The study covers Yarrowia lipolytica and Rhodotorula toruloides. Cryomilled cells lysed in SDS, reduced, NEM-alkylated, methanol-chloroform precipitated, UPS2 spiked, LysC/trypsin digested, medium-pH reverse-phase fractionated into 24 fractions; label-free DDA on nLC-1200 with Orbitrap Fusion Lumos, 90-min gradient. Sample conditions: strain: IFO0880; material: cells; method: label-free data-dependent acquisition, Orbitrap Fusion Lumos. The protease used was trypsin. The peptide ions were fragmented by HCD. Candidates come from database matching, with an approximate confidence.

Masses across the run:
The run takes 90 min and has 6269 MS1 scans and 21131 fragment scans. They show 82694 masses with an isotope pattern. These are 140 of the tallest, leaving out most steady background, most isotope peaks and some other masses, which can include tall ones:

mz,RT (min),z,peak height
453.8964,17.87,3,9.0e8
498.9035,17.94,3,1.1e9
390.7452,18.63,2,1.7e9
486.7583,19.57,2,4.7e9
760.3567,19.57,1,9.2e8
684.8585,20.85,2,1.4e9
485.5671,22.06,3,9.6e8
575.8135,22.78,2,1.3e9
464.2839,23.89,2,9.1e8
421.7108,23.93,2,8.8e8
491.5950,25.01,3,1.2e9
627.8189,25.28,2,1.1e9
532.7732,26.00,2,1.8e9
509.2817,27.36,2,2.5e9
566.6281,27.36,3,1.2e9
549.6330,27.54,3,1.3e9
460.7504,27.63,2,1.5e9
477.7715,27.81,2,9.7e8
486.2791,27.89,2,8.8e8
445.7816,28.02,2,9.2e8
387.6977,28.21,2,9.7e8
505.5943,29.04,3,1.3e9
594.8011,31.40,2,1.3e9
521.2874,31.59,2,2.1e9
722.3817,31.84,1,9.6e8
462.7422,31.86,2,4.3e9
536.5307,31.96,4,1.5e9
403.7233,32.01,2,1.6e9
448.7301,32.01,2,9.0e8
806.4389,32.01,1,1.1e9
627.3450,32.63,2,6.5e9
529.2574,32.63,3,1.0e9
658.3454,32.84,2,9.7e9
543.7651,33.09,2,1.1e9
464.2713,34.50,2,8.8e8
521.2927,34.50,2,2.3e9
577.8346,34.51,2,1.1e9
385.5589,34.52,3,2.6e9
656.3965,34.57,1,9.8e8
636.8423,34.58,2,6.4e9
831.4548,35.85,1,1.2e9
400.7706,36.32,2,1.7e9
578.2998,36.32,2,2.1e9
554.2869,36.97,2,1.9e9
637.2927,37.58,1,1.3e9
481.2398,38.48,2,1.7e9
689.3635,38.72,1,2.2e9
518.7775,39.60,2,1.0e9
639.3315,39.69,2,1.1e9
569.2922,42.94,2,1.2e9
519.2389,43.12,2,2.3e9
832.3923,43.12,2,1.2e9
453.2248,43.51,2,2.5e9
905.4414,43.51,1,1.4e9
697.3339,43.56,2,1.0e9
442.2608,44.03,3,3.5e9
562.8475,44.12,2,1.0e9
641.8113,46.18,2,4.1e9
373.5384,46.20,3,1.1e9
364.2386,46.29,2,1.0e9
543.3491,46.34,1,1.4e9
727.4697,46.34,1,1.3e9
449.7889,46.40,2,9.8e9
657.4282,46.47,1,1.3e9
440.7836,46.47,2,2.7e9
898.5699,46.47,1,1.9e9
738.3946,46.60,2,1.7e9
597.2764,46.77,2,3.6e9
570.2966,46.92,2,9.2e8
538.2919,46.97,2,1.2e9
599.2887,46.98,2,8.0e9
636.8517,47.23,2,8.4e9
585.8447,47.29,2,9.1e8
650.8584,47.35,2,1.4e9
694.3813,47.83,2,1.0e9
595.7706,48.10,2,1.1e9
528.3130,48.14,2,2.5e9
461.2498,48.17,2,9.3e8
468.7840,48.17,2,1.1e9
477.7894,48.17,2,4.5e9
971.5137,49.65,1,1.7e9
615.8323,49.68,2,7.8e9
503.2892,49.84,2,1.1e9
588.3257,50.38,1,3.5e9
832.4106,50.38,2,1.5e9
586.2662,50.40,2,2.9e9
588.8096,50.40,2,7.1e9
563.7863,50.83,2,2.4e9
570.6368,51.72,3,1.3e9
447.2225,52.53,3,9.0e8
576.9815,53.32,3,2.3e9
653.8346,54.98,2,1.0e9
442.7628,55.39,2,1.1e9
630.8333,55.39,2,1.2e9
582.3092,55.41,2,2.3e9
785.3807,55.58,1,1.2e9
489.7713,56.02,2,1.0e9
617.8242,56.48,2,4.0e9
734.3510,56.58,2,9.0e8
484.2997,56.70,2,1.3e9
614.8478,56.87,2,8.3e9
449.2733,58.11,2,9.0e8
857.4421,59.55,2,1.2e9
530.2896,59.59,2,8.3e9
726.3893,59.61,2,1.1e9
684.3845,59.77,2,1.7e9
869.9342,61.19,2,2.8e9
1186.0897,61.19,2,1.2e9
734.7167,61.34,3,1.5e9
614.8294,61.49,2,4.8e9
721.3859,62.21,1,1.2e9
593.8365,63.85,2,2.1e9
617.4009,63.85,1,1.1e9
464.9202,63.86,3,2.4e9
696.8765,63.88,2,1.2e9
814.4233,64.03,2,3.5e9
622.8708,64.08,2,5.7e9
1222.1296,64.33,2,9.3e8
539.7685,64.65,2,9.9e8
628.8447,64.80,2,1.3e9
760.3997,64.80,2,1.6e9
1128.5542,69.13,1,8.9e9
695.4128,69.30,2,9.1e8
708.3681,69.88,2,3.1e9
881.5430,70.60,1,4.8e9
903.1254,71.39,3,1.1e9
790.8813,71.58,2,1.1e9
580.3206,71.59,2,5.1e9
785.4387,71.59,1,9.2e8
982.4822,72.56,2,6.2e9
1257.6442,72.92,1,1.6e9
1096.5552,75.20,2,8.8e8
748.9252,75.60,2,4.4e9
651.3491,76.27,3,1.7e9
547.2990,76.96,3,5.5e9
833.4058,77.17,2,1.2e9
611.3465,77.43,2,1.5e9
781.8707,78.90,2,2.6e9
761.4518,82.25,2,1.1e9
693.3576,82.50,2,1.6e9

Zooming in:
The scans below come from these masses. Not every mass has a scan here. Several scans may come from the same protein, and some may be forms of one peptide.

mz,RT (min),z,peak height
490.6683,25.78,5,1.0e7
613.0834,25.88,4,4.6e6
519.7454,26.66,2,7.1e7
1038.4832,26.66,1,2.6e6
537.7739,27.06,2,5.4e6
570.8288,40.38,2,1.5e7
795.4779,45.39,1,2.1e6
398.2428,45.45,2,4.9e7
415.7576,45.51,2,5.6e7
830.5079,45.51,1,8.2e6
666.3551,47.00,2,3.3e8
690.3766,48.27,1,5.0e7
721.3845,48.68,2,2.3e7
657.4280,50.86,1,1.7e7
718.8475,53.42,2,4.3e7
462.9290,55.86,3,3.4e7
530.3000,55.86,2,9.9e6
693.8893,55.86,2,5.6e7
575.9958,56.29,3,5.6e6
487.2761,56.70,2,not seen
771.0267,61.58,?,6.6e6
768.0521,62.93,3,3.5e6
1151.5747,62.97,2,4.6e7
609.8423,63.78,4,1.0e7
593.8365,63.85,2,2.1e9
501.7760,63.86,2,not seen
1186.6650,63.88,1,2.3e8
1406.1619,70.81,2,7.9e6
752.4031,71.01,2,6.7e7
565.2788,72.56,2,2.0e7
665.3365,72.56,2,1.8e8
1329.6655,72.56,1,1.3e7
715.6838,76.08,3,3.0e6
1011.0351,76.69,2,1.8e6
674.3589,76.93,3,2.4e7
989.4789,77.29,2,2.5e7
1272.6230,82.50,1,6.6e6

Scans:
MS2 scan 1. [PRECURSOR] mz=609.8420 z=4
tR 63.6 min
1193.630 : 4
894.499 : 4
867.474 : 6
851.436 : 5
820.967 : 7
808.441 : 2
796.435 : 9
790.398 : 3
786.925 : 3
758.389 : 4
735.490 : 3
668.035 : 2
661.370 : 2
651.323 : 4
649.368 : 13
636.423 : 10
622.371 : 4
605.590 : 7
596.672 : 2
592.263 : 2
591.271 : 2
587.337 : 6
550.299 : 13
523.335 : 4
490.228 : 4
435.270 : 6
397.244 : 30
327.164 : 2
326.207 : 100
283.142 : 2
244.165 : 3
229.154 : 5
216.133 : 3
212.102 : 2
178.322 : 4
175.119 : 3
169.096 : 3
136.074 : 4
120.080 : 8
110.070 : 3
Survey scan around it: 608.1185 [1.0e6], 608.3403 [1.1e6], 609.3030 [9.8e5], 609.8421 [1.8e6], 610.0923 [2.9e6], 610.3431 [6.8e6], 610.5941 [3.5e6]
Labelled peaks:
y1 +R: 175.119
y3 +FL: 435.270
y4 +D: 550.299
y5 +V: 649.368
y6 +F: 796.435
y7 +A: 867.474
y10 +PTQ: 1193.630
y11++ +K: 661.370
y13++ +NH: 786.925
y14++ +E: 851.436
b5: 523.335
b6 +L: 636.423
b7 +V: 735.490
b11++: 622.371
b15++: 820.967
b16++ +F: 894.499
b16+++: 596.672
b18+++ +VD: 668.035
parent-NH3++++: 605.590
int. PTQ: 327.164
imm. H: 110.070
imm. F: 120.080
Suggested sequence: AVRPVLVENHKPTQAFVDFLR
Posterior probability: 0.99

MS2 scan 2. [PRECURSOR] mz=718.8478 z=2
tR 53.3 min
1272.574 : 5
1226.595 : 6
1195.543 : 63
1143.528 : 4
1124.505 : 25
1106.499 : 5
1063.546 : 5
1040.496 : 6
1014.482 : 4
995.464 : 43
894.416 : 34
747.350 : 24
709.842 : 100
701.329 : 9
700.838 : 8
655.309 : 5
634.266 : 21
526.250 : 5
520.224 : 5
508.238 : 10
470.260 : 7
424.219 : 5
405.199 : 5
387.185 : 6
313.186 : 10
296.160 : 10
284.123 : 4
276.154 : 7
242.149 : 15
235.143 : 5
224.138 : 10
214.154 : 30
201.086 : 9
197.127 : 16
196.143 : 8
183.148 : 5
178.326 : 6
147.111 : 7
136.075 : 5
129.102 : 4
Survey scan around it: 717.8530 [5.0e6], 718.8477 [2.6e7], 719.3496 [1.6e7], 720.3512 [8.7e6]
Labelled peaks:
y1 +K: 147.111
y2 +E: 276.154
y3 +E: 405.199
y4 +D: 520.224
y5 +N: 634.266
y6 +L: 747.350
y7 +F: 894.416
y8 +T: 995.464
y9 +E: 1124.505
y10 +A: 1195.543
b2 +QL: 242.149
b3 +A: 313.186
y1-H2O: 129.102
y3-H2O: 387.185
y9-H2O: 1106.499
b2-H2O: 224.138
b3-NH3: 296.160
b4-H2O: 424.219
b5-NH3: 526.250
b9-H2O: 1014.482
b10-H2O: 1143.528
b11-H2O: 1272.574
a2: 214.154
parent-H2O++: 709.842
int. AE: 201.086
Suggested sequence: QLAETFLNDEEK
Posterior probability: 0.99

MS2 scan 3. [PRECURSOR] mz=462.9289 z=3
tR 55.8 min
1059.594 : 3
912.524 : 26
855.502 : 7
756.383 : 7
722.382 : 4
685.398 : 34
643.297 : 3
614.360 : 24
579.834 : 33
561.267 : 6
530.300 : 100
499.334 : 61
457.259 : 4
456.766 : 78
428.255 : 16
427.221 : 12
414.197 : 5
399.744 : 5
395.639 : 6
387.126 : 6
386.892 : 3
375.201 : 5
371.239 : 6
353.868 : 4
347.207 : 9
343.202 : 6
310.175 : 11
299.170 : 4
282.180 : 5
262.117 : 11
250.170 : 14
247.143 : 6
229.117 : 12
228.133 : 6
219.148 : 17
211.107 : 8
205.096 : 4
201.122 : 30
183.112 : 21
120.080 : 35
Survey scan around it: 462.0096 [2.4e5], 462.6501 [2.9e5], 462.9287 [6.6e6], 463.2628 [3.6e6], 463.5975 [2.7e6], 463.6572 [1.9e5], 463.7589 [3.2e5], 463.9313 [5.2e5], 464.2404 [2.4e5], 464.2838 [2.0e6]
Labelled peaks:
y4: 499.334
y4++: 250.170
y5 +D: 614.360
y6 +A: 685.398
y6++: 343.202
y7++ +L: 399.744
y8 +G: 855.502
y8++: 428.255
y9 +G: 912.524
y9++: 456.766
y10 +F: 1059.594
y10++: 530.300
y10+++: 353.868
y11++ +V: 579.834
y11+++: 386.892
b2 +EV: 229.117
y5-NH3++: 299.170
b2-H2O: 211.107
b3-H2O: 310.175
a2: 201.122
int. FG: 205.096
int. VF-CO: 219.148
int. GGL: 228.133
int. VF: 247.143
int. FGG: 262.117
int. FGGL: 375.201
imm. F: 120.080
Suggested sequence: EVVFGGLADPVRK
Posterior probability: 0.99

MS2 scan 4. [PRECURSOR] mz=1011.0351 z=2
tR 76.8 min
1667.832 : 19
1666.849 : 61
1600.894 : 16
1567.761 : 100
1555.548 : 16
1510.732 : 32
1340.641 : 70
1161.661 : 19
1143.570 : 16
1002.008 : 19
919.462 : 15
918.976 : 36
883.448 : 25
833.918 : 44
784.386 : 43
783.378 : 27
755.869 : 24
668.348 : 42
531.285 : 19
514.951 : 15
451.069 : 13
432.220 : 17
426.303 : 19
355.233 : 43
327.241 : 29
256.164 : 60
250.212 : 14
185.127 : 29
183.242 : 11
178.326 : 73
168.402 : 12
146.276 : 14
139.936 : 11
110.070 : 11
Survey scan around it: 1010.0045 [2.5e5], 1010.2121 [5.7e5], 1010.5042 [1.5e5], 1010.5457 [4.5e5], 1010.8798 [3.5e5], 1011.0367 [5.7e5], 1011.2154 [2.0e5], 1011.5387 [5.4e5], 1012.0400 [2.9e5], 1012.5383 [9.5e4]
Labelled peaks:
y3 +QER: 432.220
y4 +V: 531.285
y5 +H: 668.348
y6 +D: 783.378
y11: 1340.641
y13 +GI: 1510.732
y13++: 755.869
y14 +G: 1567.761
y14++: 784.386
y15 +V: 1666.849
y15++: 833.918
y16++ +V: 883.448
y17++ +A: 918.976
b2 +AL: 185.127
b3 +A: 256.164
b4 +V: 355.233
a4: 327.241
imm. H: 110.070
Suggested sequence: ALAVVGGISEDLIDHVQER
Posterior probability: 0.99

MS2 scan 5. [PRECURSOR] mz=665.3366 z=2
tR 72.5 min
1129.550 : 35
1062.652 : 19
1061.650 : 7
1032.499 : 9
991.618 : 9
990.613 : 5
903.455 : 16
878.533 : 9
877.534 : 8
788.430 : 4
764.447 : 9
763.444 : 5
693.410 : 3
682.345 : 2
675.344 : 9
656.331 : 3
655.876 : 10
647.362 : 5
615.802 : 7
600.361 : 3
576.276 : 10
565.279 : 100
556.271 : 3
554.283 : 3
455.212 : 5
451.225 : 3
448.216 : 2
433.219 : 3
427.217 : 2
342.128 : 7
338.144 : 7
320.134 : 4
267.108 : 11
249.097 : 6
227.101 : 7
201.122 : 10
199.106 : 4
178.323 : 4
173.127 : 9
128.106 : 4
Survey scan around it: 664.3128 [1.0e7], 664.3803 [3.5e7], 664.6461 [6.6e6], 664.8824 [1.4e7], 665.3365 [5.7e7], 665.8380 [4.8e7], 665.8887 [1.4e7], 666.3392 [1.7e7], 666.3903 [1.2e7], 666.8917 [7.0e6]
Labelled peaks:
y3 +WDK: 448.216
y5 +GA: 576.276
y6 +V: 675.344
y7 +I: 788.430
y8 +D: 903.455
y9 +E: 1032.499
y10 +P: 1129.550
y10++: 565.279
y11++ +T: 615.802
b2 +VT: 201.122
b4 +PE: 427.217
y10-H2O++: 556.271
a2: 173.127
parent-H2O++: 656.331
int. TP: 199.106
int. PE: 227.101
int. PED: 342.128
int. PEDI: 455.212
int. PEDIV: 554.283
Suggested sequence: VTPEDIVGAWDK
Posterior probability: 0.99

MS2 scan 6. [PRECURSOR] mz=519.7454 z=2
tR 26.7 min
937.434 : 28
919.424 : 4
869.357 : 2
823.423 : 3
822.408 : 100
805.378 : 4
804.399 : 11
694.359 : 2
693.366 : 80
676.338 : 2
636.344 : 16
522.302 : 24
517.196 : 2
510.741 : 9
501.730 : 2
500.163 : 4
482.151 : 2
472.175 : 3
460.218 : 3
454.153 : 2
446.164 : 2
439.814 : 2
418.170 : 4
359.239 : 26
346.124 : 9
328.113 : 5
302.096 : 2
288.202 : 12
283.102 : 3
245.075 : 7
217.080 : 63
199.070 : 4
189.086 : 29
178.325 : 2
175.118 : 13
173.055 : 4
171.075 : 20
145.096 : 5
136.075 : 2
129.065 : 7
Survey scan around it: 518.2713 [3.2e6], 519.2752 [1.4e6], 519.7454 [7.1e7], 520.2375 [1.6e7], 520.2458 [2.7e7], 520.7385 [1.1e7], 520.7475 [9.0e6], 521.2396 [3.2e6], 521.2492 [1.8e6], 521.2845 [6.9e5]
Labelled peaks:
y1 +R: 175.118
y2 +L: 288.202
y3 +A: 359.239
y4 +Y: 522.302
y5 +N: 636.344
y6 +G: 693.366
y7 +E: 822.408
y8 +D: 937.434
b2 +TD: 217.080
b3 +E: 346.124
y6-NH3: 676.338
y7-H2O: 804.399
y7-NH3: 805.378
y8-H2O: 919.424
y8-H2O++: 460.218
b2-H2O: 199.070
b3-H2O: 328.113
b5-NH3: 500.163
a2: 189.086
parent-H2O++: 510.741
int. DE: 245.075
int. DEG: 302.096
imm. Y: 136.075
Suggested sequence: TDEGNYALR
Posterior probability: 0.99

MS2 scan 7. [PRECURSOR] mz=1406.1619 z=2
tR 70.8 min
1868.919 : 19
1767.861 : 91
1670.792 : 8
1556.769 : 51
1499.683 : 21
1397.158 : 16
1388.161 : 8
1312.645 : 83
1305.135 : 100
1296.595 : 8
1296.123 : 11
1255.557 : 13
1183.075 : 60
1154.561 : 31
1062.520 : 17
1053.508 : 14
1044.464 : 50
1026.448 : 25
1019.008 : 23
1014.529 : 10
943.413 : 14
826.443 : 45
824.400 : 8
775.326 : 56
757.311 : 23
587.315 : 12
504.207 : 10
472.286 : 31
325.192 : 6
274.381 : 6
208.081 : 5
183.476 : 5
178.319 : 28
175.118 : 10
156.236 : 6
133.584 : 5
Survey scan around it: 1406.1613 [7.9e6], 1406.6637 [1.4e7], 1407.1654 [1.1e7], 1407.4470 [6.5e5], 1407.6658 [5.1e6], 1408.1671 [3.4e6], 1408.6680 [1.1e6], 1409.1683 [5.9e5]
Labelled peaks:
y1 +R: 175.118
y4 +SPL: 472.286
y5 +D: 587.315
y8 +PAA: 826.443
y10 +ST: 1014.529
y13 +PNS: 1312.645
y15 +PF: 1556.769
y16 +N: 1670.792
y17 +P: 1767.861
y18 +T: 1868.919
y20++ +PA: 1019.008
y21++ +S: 1062.520
y23++ +PS: 1154.561
y24++ +G: 1183.075
y26++ +PF: 1305.135
b5: 504.207
b8 +PSS: 775.326
b10 +PA: 943.413
b11 +T: 1044.464
b13 +PN: 1255.557
b15 +PF: 1499.683
y21-H2O++: 1053.508
y26-H2O++: 1296.123
b8-H2O: 757.311
b11-H2O: 1026.448
parent-H2O++: 1397.158
Suggested sequence: SDPFGPSSPATPNPFPNSSTPAADSPLR
Posterior probability: 0.99

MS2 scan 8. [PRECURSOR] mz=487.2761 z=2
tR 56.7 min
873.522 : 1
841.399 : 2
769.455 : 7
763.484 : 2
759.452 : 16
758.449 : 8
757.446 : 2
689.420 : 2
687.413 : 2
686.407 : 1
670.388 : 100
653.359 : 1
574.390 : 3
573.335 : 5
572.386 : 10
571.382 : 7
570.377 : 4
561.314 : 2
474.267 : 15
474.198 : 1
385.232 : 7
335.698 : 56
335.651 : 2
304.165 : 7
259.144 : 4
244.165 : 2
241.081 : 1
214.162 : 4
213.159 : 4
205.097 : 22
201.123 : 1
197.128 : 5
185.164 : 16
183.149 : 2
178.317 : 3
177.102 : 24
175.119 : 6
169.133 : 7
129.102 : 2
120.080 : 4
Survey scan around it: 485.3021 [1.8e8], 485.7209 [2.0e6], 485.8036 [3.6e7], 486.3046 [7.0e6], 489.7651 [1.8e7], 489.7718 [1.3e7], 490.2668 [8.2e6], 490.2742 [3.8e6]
Labelled peaks:
y1 +R: 175.119
y4 +GLE: 474.267
y5 +V: 573.335
y6++ +P: 335.698
y7 +V: 769.455
y7++: 385.232
b2 +GF: 205.097
b3 +V: 304.165
b7: 670.388
y6-NH3: 653.359
a2: 177.102
int. VP-CO: 169.133
int. VP: 197.128
imm. F: 120.080
Suggested sequence: GFVPVGLER
Posterior probability: 0.99

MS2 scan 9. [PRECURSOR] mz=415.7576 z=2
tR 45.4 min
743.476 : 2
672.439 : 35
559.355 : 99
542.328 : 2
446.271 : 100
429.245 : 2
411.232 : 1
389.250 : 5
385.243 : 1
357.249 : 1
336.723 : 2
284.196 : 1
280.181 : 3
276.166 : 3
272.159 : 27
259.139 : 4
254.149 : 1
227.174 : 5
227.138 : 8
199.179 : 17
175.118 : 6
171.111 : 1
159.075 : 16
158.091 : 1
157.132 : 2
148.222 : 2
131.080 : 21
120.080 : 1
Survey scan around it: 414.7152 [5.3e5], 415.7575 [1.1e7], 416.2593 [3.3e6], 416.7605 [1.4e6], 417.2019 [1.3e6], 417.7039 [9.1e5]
Labelled peaks:
y1 +R: 175.118
y2 +T: 276.166
y3 +L: 389.250
y4 +G: 446.271
y5 +I: 559.355
y5++: 280.181
y6 +I: 672.439
y6++: 336.723
y7 +A: 743.476
b2 +SA: 159.075
b3 +I: 272.159
b4 +I: 385.243
y1-NH3: 158.091
y2-NH3: 259.139
y4-NH3: 429.245
y5-NH3: 542.328
b3-H2O: 254.149
a2: 131.080
a4: 357.249
int. IG: 171.111
int. II-CO: 199.179
int. II: 227.174
int. IIG: 284.196
Suggested sequence: SAIIGLTR
Posterior probability: 0.99

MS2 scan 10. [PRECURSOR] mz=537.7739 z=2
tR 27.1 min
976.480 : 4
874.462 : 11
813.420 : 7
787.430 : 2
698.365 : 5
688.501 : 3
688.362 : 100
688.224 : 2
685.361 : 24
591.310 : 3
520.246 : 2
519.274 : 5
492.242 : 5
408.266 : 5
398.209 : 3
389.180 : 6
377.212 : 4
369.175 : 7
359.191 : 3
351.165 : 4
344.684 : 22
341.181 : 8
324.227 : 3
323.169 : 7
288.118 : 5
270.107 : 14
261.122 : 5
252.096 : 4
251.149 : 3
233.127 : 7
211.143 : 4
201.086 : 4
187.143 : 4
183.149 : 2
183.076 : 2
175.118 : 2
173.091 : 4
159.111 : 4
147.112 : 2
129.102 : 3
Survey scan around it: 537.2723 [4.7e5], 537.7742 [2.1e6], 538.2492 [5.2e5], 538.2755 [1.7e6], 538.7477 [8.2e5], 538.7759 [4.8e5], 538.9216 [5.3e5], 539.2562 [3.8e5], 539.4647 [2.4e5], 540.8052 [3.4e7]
Labelled peaks:
y1 +R: 175.118
y3 +TT: 377.212
y4 +D: 492.242
y5 +V: 591.310
y6 +P: 688.362
y6++: 344.684
y7 +V: 787.430
y8 +S: 874.462
b2 +EA: 201.086
b3 +S: 288.118
b2-H2O: 183.076
b3-H2O: 270.107
b4-H2O: 369.175
a2: 173.091
Suggested sequence: EASVPVDTTR
Posterior probability: 0.99

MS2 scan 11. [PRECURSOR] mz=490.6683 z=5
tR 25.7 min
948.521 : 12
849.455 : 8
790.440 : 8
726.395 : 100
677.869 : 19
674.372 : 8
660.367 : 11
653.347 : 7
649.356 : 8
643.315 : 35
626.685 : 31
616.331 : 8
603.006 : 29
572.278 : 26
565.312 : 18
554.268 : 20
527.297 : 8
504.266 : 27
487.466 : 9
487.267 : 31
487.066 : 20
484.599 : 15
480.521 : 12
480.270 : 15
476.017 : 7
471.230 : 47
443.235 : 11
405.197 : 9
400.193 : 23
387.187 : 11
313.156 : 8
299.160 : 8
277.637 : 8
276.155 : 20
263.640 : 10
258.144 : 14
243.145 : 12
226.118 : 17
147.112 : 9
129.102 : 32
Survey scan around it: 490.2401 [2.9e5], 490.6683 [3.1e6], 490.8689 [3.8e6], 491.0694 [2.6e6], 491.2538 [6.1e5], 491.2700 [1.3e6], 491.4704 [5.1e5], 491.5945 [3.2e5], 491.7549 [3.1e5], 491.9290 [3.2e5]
Labelled peaks:
y1 +K: 147.112
y2 +E: 276.155
y3 +E: 405.197
y4 +V: 504.266
y6 +AV: 674.372
y12++: 677.869
y13++ +P: 726.395
y13+++: 484.599
y14++ +K: 790.440
y14+++: 527.297
y15+++ +N: 565.312
y16+++ +L: 603.006
y17+++ +A: 626.685
y18+++ +T: 660.367
b4: 400.193
b5 +A: 471.230
b6 +T: 572.278
b7 +A: 643.315
b18+++: 616.331
b19+++ +V: 649.356
y1-H2O: 129.102
y2-H2O: 258.144
y3-H2O: 387.187
b6-H2O: 554.268
b6-H2O++: 277.637
b7-H2O++: 313.156
a5: 443.235
parent-H2O^5: 487.066
parent-NH3^5: 487.267
int. NK: 243.145
parent-NH3^5 iso1: 487.466
Suggested sequence: DRGAATALNKPPSRKPDAVVEEK
Posterior probability: 0.99

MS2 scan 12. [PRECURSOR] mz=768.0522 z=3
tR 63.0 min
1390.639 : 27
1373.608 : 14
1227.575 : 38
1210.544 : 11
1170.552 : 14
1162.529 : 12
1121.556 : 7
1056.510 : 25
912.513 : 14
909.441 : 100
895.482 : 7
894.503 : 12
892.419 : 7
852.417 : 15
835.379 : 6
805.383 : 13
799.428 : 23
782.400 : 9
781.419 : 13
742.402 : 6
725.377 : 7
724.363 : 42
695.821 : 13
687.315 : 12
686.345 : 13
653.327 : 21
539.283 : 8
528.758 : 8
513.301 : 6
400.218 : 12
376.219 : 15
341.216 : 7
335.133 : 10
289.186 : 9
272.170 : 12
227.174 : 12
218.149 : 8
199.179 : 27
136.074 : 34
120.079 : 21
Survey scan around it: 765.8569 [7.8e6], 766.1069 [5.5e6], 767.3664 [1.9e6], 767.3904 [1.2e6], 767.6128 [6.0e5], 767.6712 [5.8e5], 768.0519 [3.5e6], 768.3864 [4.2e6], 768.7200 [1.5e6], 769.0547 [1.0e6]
Labelled peaks:
y2 +AK: 218.149
y3 +A: 289.186
y4 +S: 376.219
y5 +Y: 539.283
y6 +N: 653.327
y7 +A: 724.363
y8 +Q: 852.417
y9 +G: 909.441
y10 +F: 1056.510
y10++: 528.758
y11 +N: 1170.552
y12 +G: 1227.575
y13 +Y: 1390.639
y13++: 695.821
b2 +II: 227.174
b3 +N: 341.216
b5 +TA: 513.301
b8 +SAA: 742.402
b9 +G: 799.428
b10 +I: 912.513
y9-NH3: 892.419
y12-NH3: 1210.544
y13-NH3: 1373.608
y13-NH3++: 687.315
b8-NH3: 725.377
b9-H2O: 781.419
b9-NH3: 782.400
b10-H2O: 894.503
b10-NH3: 895.482
a2: 199.179
int. YGN: 335.133
int. INTA: 400.218
imm. F: 120.079
imm. Y: 136.074
Suggested sequence: IINTASAAGIYGNFGQANYSAAK
Posterior probability: 0.99

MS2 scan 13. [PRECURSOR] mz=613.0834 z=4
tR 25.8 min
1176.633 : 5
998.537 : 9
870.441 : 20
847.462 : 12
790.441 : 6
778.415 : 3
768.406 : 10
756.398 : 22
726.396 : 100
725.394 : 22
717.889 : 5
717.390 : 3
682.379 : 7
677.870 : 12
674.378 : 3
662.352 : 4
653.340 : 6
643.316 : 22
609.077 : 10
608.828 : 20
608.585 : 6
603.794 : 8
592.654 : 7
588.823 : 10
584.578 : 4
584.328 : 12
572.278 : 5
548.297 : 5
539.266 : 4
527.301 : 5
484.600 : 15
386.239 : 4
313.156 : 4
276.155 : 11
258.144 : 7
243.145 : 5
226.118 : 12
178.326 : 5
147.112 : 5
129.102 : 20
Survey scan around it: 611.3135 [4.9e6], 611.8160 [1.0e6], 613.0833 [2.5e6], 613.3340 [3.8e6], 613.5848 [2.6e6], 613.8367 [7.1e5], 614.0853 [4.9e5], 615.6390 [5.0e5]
The same neutral mass as scan 11, in a different charge state and at about the same time. The peaks in common include scan 11's y1, y2, y6, y12++, y13++, y13+++, y14++ and y14+++.
Labelled peaks:
y1 +K: 147.112
y2 +E: 276.155
y6: 674.378
y12++: 677.870
y13++ +P: 726.396
y13+++: 484.600
y14++ +K: 790.441
y14+++: 527.301
y15++ +N: 847.462
y22++++: 584.328
b6: 572.278
b7 +A: 643.316
b8 +L: 756.398
b9 +N: 870.441
b10 +K: 998.537
b11++ +P: 548.297
b17+++: 592.654
b20+++ +AVV: 682.379
b21+++ +E: 725.394
b22+++ +E: 768.406
y1-H2O: 129.102
y2-H2O: 258.144
y13-H2O++: 717.390
y13-NH3++: 717.889
b7-H2O++: 313.156
parent-H2O++++: 608.585
parent-NH3++++: 608.828
int. NK: 243.145
y22++++ iso1: 584.578
parent-NH3++++ iso1: 609.077
Suggested sequence: DRGAATALNKPPSRKPDAVVEEK
Posterior probability: 0.90

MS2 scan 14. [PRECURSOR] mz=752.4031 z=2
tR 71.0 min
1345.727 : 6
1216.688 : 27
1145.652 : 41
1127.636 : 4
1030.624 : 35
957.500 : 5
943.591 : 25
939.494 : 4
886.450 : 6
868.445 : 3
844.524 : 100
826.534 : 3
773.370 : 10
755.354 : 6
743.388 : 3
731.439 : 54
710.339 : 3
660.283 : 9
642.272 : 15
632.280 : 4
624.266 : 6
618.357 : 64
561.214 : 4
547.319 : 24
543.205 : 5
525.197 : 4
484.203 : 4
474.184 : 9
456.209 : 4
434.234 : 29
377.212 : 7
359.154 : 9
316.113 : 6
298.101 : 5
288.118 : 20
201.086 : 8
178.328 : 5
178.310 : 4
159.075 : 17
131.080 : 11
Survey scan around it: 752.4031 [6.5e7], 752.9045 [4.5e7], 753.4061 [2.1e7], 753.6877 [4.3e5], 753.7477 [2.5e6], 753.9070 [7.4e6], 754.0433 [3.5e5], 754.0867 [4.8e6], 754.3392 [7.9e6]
Labelled peaks:
y3 +TTR: 377.212
y4 +G: 434.234
y5 +L: 547.319
y6 +A: 618.357
y7 +I: 731.439
y8 +L: 844.524
y9 +V: 943.591
y10 +S: 1030.624
y11 +D: 1145.652
y12 +A: 1216.688
y13 +E: 1345.727
b2 +SA: 159.075
b3 +E: 288.118
b4 +A: 359.154
b5 +D: 474.184
b6 +S: 561.214
b7 +V: 660.283
b8 +L: 773.370
b9 +I: 886.450
y11-H2O: 1127.636
b6-H2O: 543.205
b7-H2O: 642.272
b8-H2O: 755.354
b9-H2O: 868.445
a2: 131.080
int. AE: 201.086
int. EAD-H2O: 298.101
int. EAD: 316.113
Suggested sequence: SAEADSVLIALGTTR
Posterior probability: 0.99

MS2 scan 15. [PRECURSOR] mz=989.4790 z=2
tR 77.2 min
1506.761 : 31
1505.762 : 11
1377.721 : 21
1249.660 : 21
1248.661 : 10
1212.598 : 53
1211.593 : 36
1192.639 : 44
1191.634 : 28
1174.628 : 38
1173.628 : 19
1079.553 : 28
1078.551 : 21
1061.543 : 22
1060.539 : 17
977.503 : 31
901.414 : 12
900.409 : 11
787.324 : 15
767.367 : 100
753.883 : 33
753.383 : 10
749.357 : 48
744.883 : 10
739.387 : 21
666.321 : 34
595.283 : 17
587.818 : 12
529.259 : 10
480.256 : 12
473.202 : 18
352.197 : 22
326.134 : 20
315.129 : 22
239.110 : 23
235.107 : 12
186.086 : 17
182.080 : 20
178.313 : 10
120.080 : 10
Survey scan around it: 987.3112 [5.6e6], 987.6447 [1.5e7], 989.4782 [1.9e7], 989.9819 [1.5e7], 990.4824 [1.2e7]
Labelled peaks:
y1 +Y: 182.080
y3 +SG: 326.134
y4 +F: 473.202
y7 +GQE: 787.324
y8 +L: 900.409
y11 +PLT: 1211.593
b3 +THL: 352.197
b4 +Q: 480.256
b5 +D: 595.283
b6 +A: 666.321
b7 +T: 767.367
b9 +PL: 977.503
b10 +T: 1078.551
b11 +L: 1191.634
b12 +G: 1248.661
b14 +QE: 1505.762
b14++: 753.383
b7-H2O: 749.357
b10-H2O: 1060.539
b11-H2O: 1173.628
int. GQ: 186.086
int. FS: 235.107
int. QDA: 315.129
imm. F: 120.080
y8 iso1: 901.414
b10 iso1: 1079.553
y11 iso1: 1212.598
Suggested sequence: THLQDATPLTLGQEFSGY
Posterior probability: 0.99

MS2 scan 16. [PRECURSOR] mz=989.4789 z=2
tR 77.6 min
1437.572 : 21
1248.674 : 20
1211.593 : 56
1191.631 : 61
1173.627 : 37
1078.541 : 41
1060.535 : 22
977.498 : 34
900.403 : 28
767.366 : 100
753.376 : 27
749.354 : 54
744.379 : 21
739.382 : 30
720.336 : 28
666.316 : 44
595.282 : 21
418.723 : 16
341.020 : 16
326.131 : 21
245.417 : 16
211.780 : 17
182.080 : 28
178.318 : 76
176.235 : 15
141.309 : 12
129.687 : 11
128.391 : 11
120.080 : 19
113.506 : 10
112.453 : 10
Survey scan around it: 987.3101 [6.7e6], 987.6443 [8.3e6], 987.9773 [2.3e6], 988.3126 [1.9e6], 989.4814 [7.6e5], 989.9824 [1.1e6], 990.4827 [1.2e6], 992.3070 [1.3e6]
Same precursor as scan 15 and at about the same time. Recurring here: that scan's b10, b11, b12, b14++, y1, y3, y8 and y11.
Labelled peaks:
y1 +Y: 182.080
y3 +SG: 326.131
y8: 900.403
y11 +PLT: 1211.593
b5: 595.282
b6 +A: 666.316
b7 +T: 767.366
b9 +PL: 977.498
b10 +T: 1078.541
b11 +L: 1191.631
b12 +G: 1248.674
b14++ +QE: 753.376
b7-H2O: 749.354
b10-H2O: 1060.535
b11-H2O: 1173.627
b14-H2O++: 744.379
imm. F: 120.080
Suggested sequence: THLQDATPLTLGQEFSGY
Posterior probability: 0.99

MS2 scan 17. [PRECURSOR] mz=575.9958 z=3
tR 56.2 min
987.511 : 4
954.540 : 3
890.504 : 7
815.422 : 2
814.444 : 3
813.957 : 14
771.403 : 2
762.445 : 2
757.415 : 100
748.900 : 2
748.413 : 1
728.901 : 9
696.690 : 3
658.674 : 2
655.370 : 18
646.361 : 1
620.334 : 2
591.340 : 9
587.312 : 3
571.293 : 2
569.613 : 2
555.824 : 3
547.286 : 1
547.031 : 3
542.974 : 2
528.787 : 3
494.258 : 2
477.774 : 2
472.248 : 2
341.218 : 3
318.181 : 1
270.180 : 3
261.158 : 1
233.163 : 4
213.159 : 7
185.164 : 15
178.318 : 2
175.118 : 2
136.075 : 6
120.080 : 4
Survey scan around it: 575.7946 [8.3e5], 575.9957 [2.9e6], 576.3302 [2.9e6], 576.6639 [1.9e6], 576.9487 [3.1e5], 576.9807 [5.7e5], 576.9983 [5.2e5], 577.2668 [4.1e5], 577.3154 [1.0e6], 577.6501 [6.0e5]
Labelled peaks:
y1 +R: 175.118
y9: 954.540
y9++: 477.774
y10++ +R: 555.824
y11++ +A: 591.340
y12++ +Q: 655.370
y13++ +F: 728.901
y14++ +G: 757.415
y15++ +L: 813.957
y15+++: 542.974
b2 +VL: 213.159
b3 +G: 270.180
y4-NH3: 472.248
y12-H2O++: 646.361
y14-H2O++: 748.413
y14-NH3++: 748.900
a2: 185.164
int. LGF: 318.181
imm. F: 120.080
Suggested sequence: VLGFQARPPGTLVTNR
Posterior probability: 0.99

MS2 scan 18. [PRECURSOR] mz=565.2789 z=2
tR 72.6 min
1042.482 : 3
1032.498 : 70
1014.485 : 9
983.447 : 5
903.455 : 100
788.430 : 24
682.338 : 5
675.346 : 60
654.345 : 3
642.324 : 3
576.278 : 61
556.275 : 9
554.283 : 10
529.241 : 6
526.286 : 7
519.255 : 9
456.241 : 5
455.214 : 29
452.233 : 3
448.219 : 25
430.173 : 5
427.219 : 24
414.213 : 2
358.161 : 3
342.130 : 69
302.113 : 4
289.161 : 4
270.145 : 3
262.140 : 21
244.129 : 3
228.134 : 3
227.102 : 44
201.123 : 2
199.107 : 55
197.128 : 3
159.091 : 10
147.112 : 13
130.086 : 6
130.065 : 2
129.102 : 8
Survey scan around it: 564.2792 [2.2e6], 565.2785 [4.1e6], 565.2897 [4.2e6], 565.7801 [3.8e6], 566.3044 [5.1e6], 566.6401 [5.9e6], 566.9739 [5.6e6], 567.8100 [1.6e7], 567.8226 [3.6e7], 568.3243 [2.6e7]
Compared with scan 5, this peptide measures about 200.12 Da lighter. The two peak together, so the shorter may have broken off the longer in the ion source. Shared peaks include that scan's y3, y5, y6, y7, y8 and y9. Moved by the same mass: scan 5's b4 to 227.102 (b2 here).
Labelled peaks:
y1 +K: 147.112
y2 +D: 262.140
y3 +W: 448.219
y4 +A: 519.255
y5 +G: 576.278
y6 +V: 675.346
y7 +I: 788.430
y8 +D: 903.455
y8++: 452.233
y9 +E: 1032.498
b2 +PE: 227.102
b3 +D: 342.130
b4 +I: 455.214
b5 +V: 554.283
b7 +GA: 682.338
b9 +WD: 983.447
y1-H2O: 129.102
y1-NH3: 130.086
y2-H2O: 244.129
y9-H2O: 1014.485
a2: 199.107
a4: 427.219
a5: 526.286
a7: 654.345
parent-H2O++: 556.275
int. VGA: 228.134
int. WD: 302.113
int. EDI: 358.161
int. VGAW: 414.213
int. GAWD: 430.173
imm. W: 159.091
Suggested sequence: PEDIVGAWDK
Posterior probability: 0.99

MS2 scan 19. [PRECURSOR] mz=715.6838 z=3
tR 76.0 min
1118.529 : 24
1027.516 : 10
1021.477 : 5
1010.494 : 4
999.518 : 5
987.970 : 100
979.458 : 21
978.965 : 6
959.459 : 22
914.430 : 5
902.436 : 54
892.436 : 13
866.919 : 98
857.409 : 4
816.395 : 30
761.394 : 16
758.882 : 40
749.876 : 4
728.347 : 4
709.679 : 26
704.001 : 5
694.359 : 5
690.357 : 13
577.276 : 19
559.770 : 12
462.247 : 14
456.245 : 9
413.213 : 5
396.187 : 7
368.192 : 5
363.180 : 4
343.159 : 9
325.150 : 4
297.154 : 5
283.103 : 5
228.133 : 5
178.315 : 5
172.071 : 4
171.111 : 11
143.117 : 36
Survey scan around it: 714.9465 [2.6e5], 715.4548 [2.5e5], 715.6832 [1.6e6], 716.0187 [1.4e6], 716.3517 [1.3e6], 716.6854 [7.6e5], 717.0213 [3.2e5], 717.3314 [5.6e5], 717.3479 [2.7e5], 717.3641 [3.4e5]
Labelled peaks:
y3 +MGR: 363.180
y4 +V: 462.247
y5 +D: 577.276
y6 +L: 690.357
y7 +A: 761.394
y8 +M: 892.436
y9 +E: 1021.477
y10 +P: 1118.529
y10++: 559.770
y12++ +RI: 694.359
y13++ +E: 758.882
y14++ +D: 816.395
y15++ +T: 866.919
y16++ +A: 902.436
y17++ +N: 959.459
y18++ +G: 987.970
b2 +GL: 171.111
b3 +G: 228.133
b5 +NA: 413.213
b9: 914.430
b10 +I: 1027.516
b14++: 728.347
y13-H2O++: 749.876
y18-H2O++: 978.965
y18-NH3++: 979.458
b4-NH3: 325.150
b5-NH3: 396.187
b10-NH3: 1010.494
a2: 143.117
a10: 999.518
parent-H2O+++: 709.679
int. GN: 172.071
Suggested sequence: GLGNATDERIPEMALDVMGR
Posterior probability: 0.99

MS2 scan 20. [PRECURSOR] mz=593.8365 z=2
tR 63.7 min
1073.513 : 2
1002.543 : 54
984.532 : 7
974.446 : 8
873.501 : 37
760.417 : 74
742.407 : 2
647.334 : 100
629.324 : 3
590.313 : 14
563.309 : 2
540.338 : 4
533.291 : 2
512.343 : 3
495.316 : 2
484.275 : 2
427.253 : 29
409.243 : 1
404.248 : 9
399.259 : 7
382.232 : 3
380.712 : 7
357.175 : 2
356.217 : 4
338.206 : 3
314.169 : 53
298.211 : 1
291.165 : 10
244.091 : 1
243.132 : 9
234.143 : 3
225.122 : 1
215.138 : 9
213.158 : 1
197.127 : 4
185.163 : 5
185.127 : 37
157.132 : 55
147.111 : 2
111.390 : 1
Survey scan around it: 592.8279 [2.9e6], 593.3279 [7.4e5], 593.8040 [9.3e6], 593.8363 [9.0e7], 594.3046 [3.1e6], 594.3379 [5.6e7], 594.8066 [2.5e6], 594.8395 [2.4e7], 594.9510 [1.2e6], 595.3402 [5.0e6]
Labelled peaks:
y1 +K: 147.111
y2 +S: 234.143
y3 +G: 291.165
y4 +L: 404.248
y5 +E: 533.291
y6 +G: 590.313
y7 +G: 647.334
y8 +L: 760.417
y8++: 380.712
y9 +I: 873.501
y10 +E: 1002.543
b2 +AI: 185.127
b3 +E: 314.169
b4 +I: 427.253
b5 +L: 540.338
y7-H2O: 629.324
y8-H2O: 742.407
y10-H2O: 984.532
b4-H2O: 409.243
a2: 157.132
a4: 399.259
a5: 512.343
int. IE-CO: 215.138
int. IE-H2O: 225.122
int. IE: 243.132
int. GGE: 244.091
int. IEI-H2O: 338.206
int. IEI: 356.217
int. LGGE: 357.175
Suggested sequence: AIEILGGELGSK
Posterior probability: 0.99

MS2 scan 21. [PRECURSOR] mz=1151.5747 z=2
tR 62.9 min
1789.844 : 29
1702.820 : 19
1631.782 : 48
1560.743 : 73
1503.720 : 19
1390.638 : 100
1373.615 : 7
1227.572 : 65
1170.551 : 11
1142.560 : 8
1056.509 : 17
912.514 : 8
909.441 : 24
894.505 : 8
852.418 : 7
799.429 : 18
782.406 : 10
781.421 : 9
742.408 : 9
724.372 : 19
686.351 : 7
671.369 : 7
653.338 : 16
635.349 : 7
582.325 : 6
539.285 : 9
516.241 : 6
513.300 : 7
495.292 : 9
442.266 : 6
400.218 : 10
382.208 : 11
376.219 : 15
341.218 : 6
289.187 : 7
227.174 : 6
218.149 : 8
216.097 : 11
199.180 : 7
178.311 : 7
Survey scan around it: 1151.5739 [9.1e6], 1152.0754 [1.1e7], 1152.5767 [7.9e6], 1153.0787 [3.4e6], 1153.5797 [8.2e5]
The same neutral mass as scan 12, in a different charge state and at about the same time. Recurring here: that scan's y4, y5, y8, y9, y10, y11, y12 and y13.
Labelled peaks:
y2 +AK: 218.149
y3 +A: 289.187
y4 +S: 376.219
y5 +Y: 539.285
y8 +QAN: 852.418
y9 +G: 909.441
y10 +F: 1056.509
y11 +N: 1170.551
y12 +G: 1227.572
y13 +Y: 1390.638
y14 +I: 1503.720
y15 +G: 1560.743
y16 +A: 1631.782
y17 +A: 1702.820
y18 +S: 1789.844
b2 +II: 227.174
b3 +N: 341.218
b4 +T: 442.266
b5 +A: 513.300
b7 +SA: 671.369
b8 +A: 742.408
b9 +G: 799.429
b10 +I: 912.514
y13-NH3: 1373.615
b5-H2O: 495.292
b6-H2O: 582.325
b9-H2O: 781.421
b9-NH3: 782.406
b10-H2O: 894.505
a2: 199.180
parent-H2O++: 1142.560
int. NT: 216.097
int. INTA: 400.218
Suggested sequence: IINTASAAGIYGNFGQANYSAAK
Posterior probability: 0.99

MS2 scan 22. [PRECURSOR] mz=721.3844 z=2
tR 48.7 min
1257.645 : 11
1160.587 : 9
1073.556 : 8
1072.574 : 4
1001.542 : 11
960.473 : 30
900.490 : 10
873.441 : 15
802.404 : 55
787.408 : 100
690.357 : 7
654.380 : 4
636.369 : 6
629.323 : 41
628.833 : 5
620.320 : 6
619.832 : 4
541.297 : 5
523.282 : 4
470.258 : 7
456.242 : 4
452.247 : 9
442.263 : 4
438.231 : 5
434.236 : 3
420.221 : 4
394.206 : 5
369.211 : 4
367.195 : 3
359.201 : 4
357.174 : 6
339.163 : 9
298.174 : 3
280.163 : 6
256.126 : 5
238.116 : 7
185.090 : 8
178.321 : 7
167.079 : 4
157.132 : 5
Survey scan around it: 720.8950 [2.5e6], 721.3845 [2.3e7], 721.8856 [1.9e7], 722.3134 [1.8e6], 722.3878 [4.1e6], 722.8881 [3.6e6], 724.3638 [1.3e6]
Labelled peaks:
y3 +PSR: 359.201
y8: 802.404
y9 +A: 873.441
y10 +S: 960.473
y11 +L: 1073.556
y12 +S: 1160.587
y13 +P: 1257.645
y13++: 629.323
b4: 369.211
y13-H2O++: 620.320
a2: 157.132
int. PS-H2O: 167.079
int. PS: 185.090
int. SAP-H2O: 238.116
int. SAP: 256.126
int. LPS-H2O: 280.163
int. LPS: 298.174
int. SAPT: 357.174
int. PSLSA: 456.242
Suggested sequence: ALPSLSAPTSSAPSR
Posterior probability: 0.99

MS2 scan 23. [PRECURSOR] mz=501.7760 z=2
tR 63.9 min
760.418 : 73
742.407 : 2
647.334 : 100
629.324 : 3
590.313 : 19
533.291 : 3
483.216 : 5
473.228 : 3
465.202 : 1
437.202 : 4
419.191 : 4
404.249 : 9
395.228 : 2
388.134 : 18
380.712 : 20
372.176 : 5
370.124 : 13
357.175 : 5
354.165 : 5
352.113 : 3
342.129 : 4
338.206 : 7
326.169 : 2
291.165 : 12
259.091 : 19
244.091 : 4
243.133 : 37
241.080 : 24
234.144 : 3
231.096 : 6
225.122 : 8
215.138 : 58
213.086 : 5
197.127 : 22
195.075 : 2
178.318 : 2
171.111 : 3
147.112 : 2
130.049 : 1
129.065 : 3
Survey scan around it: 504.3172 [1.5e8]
Relative to scan 20, the neutral mass is about 184.12 Da lighter. The peaks in common include scan 20's y2, y3, y4, y5, y6, y7, y8 and y8++. Shifted by that mass: scan 20's b4 to 243.133 (b2 here).
Labelled peaks:
y1 +K: 147.112
y2 +S: 234.144
y3 +G: 291.165
y4 +L: 404.249
y5 +E: 533.291
y6 +G: 590.313
y7 +G: 647.334
y8 +L: 760.418
y8++: 380.712
b2 +EI: 243.133
y7-H2O: 629.324
y8-H2O: 742.407
b2-H2O: 225.122
b3-H2O: 338.206
b4-H2O: 395.228
a2: 215.138
int. LG: 171.111
int. GGE: 244.091
int. LGGE: 357.175
Suggested sequence: EILGGELGSK
Posterior probability: 0.99

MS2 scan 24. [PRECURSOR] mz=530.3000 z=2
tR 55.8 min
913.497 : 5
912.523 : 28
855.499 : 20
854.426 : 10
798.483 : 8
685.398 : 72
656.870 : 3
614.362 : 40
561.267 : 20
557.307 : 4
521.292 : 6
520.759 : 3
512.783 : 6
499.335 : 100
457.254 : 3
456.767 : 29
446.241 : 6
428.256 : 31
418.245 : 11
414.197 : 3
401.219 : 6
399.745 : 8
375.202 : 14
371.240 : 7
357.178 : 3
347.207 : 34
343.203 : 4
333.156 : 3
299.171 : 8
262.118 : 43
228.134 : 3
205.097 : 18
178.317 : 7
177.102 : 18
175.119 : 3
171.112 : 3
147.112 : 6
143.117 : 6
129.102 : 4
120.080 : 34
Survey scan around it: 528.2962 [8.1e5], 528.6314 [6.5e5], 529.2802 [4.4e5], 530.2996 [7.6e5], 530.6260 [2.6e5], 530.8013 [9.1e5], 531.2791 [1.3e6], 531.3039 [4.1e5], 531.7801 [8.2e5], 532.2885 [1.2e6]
Relative to scan 3, the neutral mass is about 327.18 Da lighter. The two peak together, so the shorter may have broken off the longer in the ion source. Recurring here: that scan's y5, y6, y6++, y7++, y8, y8++, y9 and y9++.
Labelled peaks:
y1 +K: 147.112
y4 +PVR: 499.335
y5 +D: 614.362
y6 +A: 685.398
y6++: 343.203
y7 +L: 798.483
y7++: 399.745
y8 +G: 855.499
y8++: 428.256
y9 +G: 912.523
y9++: 456.767
b2 +FG: 205.097
b3 +G: 262.118
b4 +L: 375.202
b5 +A: 446.241
b6 +D: 561.267
y1-H2O: 129.102
y5-NH3++: 299.171
a2: 177.102
a4: 347.207
a5: 418.245
parent-H2O++: 521.292
int. GL-CO: 143.117
int. GL: 171.112
int. GGL: 228.134
int. GLAD: 357.178
imm. F: 120.080
Suggested sequence: FGGLADPVRK
Posterior probability: 0.99

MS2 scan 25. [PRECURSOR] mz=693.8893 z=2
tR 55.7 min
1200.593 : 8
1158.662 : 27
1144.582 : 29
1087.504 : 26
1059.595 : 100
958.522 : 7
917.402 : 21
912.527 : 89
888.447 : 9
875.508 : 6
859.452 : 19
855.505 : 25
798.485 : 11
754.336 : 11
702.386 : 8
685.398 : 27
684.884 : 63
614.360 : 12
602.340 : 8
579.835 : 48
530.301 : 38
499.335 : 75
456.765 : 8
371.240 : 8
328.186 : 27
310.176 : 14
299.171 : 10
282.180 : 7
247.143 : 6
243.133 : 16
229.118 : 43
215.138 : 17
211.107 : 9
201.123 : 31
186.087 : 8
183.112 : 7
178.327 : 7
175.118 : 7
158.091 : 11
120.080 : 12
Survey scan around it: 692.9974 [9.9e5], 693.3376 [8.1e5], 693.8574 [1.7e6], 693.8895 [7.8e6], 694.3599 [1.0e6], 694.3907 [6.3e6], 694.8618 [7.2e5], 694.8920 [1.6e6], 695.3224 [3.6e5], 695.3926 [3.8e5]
Same neutral mass as scan 3, at another charge and at about the same time. Recurring here: scan 3's y5, y6, y8, y9, y9++, y10, y10++ and y11++.
Labelled peaks:
y4: 499.335
y5 +D: 614.360
y6 +A: 685.398
y7 +L: 798.485
y8 +G: 855.505
y9 +G: 912.527
y9++: 456.765
y10 +F: 1059.595
y10++: 530.301
y11 +V: 1158.662
y11++: 579.835
b2 +EV: 229.118
b3 +V: 328.186
b7: 702.386
b9 +AD: 888.447
b2-H2O: 211.107
b3-H2O: 310.176
a2: 201.123
parent-H2O++: 684.884
int. VF: 247.143
int. GGLA: 299.171
imm. F: 120.080
Suggested sequence: EVVFGGLADPVRK
Posterior probability: 0.99

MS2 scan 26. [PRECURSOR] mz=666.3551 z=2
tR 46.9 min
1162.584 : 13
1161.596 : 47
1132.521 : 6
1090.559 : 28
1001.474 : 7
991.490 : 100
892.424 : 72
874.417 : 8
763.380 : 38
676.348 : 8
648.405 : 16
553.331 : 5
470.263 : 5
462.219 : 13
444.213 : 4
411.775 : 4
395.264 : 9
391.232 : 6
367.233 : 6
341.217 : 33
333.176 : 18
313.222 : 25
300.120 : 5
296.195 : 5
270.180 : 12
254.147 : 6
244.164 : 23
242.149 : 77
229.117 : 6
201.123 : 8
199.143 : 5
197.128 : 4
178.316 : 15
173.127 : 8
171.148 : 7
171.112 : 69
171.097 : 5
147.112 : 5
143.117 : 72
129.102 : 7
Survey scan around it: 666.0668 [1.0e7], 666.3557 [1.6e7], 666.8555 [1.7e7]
Labelled peaks:
y1 +K: 147.112
y3 +GE: 333.176
y4 +E: 462.219
y6 +TL: 676.348
y7 +S: 763.380
y8 +E: 892.424
y9 +V: 991.490
y10 +V: 1090.559
y11 +A: 1161.596
b2 +AV: 171.112
b3 +A: 242.149
b4 +V: 341.217
y1-H2O: 129.102
y8-H2O: 874.417
a2: 143.117
a4: 313.222
int. VV-CO: 171.148
int. VV: 199.143
int. VE-CO: 201.123
int. VE: 229.117
int. VAV: 270.180
Suggested sequence: AVAVVESTLEGEK
Posterior probability: 0.99

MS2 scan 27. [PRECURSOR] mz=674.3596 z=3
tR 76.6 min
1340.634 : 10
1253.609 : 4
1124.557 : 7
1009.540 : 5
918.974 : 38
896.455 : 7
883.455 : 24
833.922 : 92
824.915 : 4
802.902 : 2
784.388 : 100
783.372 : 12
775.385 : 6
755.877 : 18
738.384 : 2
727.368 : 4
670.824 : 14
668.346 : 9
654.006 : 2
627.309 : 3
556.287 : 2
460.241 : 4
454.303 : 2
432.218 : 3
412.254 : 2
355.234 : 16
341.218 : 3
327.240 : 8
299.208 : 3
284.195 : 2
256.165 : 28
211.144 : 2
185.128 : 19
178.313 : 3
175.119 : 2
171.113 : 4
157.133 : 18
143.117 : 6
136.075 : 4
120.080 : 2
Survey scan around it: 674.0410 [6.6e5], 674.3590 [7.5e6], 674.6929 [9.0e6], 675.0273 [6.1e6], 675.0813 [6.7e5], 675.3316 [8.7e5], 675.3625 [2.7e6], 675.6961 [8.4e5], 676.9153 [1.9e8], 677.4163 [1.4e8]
Same neutral mass as scan 4, in a different charge state and at about the same time. Recurring here: scan 4's y5, y6, y11, y13++, y14++, y15++, y16++ and y17++.
Labelled peaks:
y1 +R: 175.119
y3 +QE: 432.218
y5 +HV: 668.346
y6 +D: 783.372
y7 +I: 896.455
y8 +L: 1009.540
y9 +D: 1124.557
y10 +E: 1253.609
y10++: 627.309
y11 +S: 1340.634
y11++: 670.824
y12++ +I: 727.368
y13++ +G: 755.877
y14++ +G: 784.388
y15++ +V: 833.922
y16++ +V: 883.455
y17++ +A: 918.974
b2 +AL: 185.128
b3 +A: 256.165
b4 +V: 355.234
b5 +V: 454.303
y14-H2O++: 775.385
y15-H2O++: 824.915
a2: 157.133
a4: 327.240
int. AV-CO: 143.117
int. AV: 171.113
int. LAV: 284.195
Suggested sequence: ALAVVGGISEDLIDHVQER
Posterior probability: 0.99

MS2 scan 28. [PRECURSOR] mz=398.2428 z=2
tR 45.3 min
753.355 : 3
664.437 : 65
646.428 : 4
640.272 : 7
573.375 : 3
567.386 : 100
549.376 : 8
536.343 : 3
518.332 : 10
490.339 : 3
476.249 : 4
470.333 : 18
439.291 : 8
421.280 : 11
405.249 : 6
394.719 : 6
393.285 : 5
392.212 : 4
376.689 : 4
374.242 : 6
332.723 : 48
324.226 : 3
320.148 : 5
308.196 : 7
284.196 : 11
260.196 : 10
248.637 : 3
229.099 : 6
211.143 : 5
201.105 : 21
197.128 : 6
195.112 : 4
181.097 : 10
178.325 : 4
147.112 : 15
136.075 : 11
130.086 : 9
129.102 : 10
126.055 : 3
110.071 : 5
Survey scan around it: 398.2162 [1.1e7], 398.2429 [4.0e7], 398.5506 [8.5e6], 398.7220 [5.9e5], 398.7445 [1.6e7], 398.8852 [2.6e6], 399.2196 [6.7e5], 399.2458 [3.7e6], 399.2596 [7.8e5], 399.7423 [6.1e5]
Labelled peaks:
y1 +K: 147.112
y2 +I: 260.196
y4 +PL: 470.333
y5 +P: 567.386
y5++: 284.196
y6 +P: 664.437
y6++: 332.723
b2 +MP: 229.099
y1-H2O: 129.102
y1-NH3: 130.086
a2: 201.105
int. PP: 195.112
int. PL: 211.143
int. PPL: 308.196
int. PLI: 324.226
int. PPPL: 405.249
int. PPLI: 421.280
int. PPPLI: 518.332
Suggested sequence: MPPPLIK
Posterior probability: 0.99

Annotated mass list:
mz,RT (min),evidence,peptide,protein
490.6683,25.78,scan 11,DRGAATALNKPPSRKPDAVVEEK,Putative multifunctional beta-oxidation protein (A0A2S9ZWJ2)
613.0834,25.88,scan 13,DRGAATALNKPPSRKPDAVVEEK,Putative multifunctional beta-oxidation protein (A0A2S9ZWJ2)
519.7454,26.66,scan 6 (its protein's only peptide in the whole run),TDEGNYALR,a variant or close relative of RNA binding protein Jsn1 (A0A511KH11) (rests on one peptide)
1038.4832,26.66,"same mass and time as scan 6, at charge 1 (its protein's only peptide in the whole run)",TDEGNYALR,a variant or close relative of RNA binding protein Jsn1 (A0A511KH11) (rests on one peptide)
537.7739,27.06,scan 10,EASVPVDTTR,RNB domain-containing protein (A0A0K3CB78)
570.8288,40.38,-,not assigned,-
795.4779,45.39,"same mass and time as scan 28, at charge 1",MPPPLIK,fumarate hydratase (A0A0K3CHZ0)
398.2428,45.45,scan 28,MPPPLIK,fumarate hydratase (A0A0K3CHZ0)
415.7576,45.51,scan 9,SAIIGLTR,Putative multifunctional beta-oxidation protein (A0A2S9ZWJ2)
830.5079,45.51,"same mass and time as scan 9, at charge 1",SAIIGLTR,Putative multifunctional beta-oxidation protein (A0A2S9ZWJ2)
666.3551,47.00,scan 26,AVAVVESTLEGEK,Putative multifunctional beta-oxidation protein (A0A2S9ZWJ2)
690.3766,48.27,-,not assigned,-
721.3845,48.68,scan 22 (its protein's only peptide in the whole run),ALPSLSAPTSSAPSR,BY PROTMAP: gi|647399658|emb|CDR44556.1| RHTO0S09e06194g1_1 [Rhodosporidium toruloides] (A0A0K3CRA2) (rests on one peptide)
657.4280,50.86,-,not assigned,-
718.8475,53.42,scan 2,QLAETFLNDEEK,Armadillo-type fold (A0A0K3CVP4)
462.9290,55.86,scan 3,EVVFGGLADPVRK,Armadillo-type fold (A0A0K3CVP4)
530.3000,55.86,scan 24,FGGLADPVRK,Armadillo-type fold (A0A0K3CVP4)
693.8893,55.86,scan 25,EVVFGGLADPVRK,Armadillo-type fold (A0A0K3CVP4)
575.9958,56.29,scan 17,VLGFQARPPGTLVTNR,RNB domain-containing protein (A0A0K3CB78)
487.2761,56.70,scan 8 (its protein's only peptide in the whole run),GFVPVGLER,Proteophosphoglycan 5 (A0A0K3CDU3) (rests on one peptide)
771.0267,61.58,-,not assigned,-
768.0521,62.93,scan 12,IINTASAAGIYGNFGQANYSAAK,Putative multifunctional beta-oxidation protein (A0A2S9ZWJ2)
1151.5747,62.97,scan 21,IINTASAAGIYGNFGQANYSAAK,Putative multifunctional beta-oxidation protein (A0A2S9ZWJ2)
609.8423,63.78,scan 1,AVRPVLVENHKPTQAFVDFLR,Armadillo-type fold (A0A0K3CVP4)
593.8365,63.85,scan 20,AIEILGGELGSK,fumarate hydratase (A0A0K3CHZ0)
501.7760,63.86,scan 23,EILGGELGSK,fumarate hydratase (A0A0K3CHZ0)
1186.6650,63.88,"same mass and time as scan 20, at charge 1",AIEILGGELGSK,fumarate hydratase (A0A0K3CHZ0)
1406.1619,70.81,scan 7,SDPFGPSSPATPNPFPNSSTPAADSPLR,Autophagy-related protein 11 (A0A0K3CFH6)
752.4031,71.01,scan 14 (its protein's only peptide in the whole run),SAEADSVLIALGTTR,NAD(P)-binding domain-containing protein (A0A0K3CF23) (rests on one peptide)
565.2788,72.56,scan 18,PEDIVGAWDK,Putative multifunctional beta-oxidation protein (A0A2S9ZWJ2)
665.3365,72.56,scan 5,VTPEDIVGAWDK,Putative multifunctional beta-oxidation protein (A0A2S9ZWJ2)
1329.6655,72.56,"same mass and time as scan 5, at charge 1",VTPEDIVGAWDK,Putative multifunctional beta-oxidation protein (A0A2S9ZWJ2)
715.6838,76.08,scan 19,GLGNATDERIPEMALDVMGR,Autophagy-related protein 11 (A0A0K3CFH6)
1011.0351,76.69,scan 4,ALAVVGGISEDLIDHVQER,Armadillo-type fold (A0A0K3CVP4)
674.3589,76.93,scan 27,ALAVVGGISEDLIDHVQER,Armadillo-type fold (A0A0K3CVP4)
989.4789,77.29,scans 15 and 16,THLQDATPLTLGQEFSGY,fumarate hydratase (A0A0K3CHZ0)
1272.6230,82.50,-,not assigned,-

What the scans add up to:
- Scans 1, 2, 3, 4, 24, 25 and 27: 5 peptides of Armadillo-type fold (FGENESH: predicted gene_17.100, A0A0K3CVP4). These scans cover residues 93-105, 343-363, 451-469 and 1037-1048 of its 1058 residues.
- Scans 5, 9, 11, 12, 13, 18, 21 and 26: 6 peptides of Putative multifunctional beta-oxidation protein (AAT19DRAFT_11362, A0A2S9ZWJ2). These scans cover residues 138-160, 358-370, 458-465, 552-563 and 762-784 of its 890 residues.
- Scans 7 and 19: 2 peptides of Autophagy-related protein 11 (FGENESH: predicted gene_3.268, A0A0K3CFH6). These scans cover residues 496-515 and 1188-1215 of its 1462 residues.
- Scans 10 and 17: 2 peptides of RNB domain-containing protein (FGENESH: predicted gene_3.87, A0A0K3CB78). These scans cover residues 450-459 and 740-755 of its 1128 residues.
- Scans 15, 16, 20, 23 and 28: 4 peptides of fumarate hydratase (FGENESH: predicted gene_5.217, A0A0K3CHZ0). These scans cover residues 52-58, 126-137 and 199-216 of its 477 residues.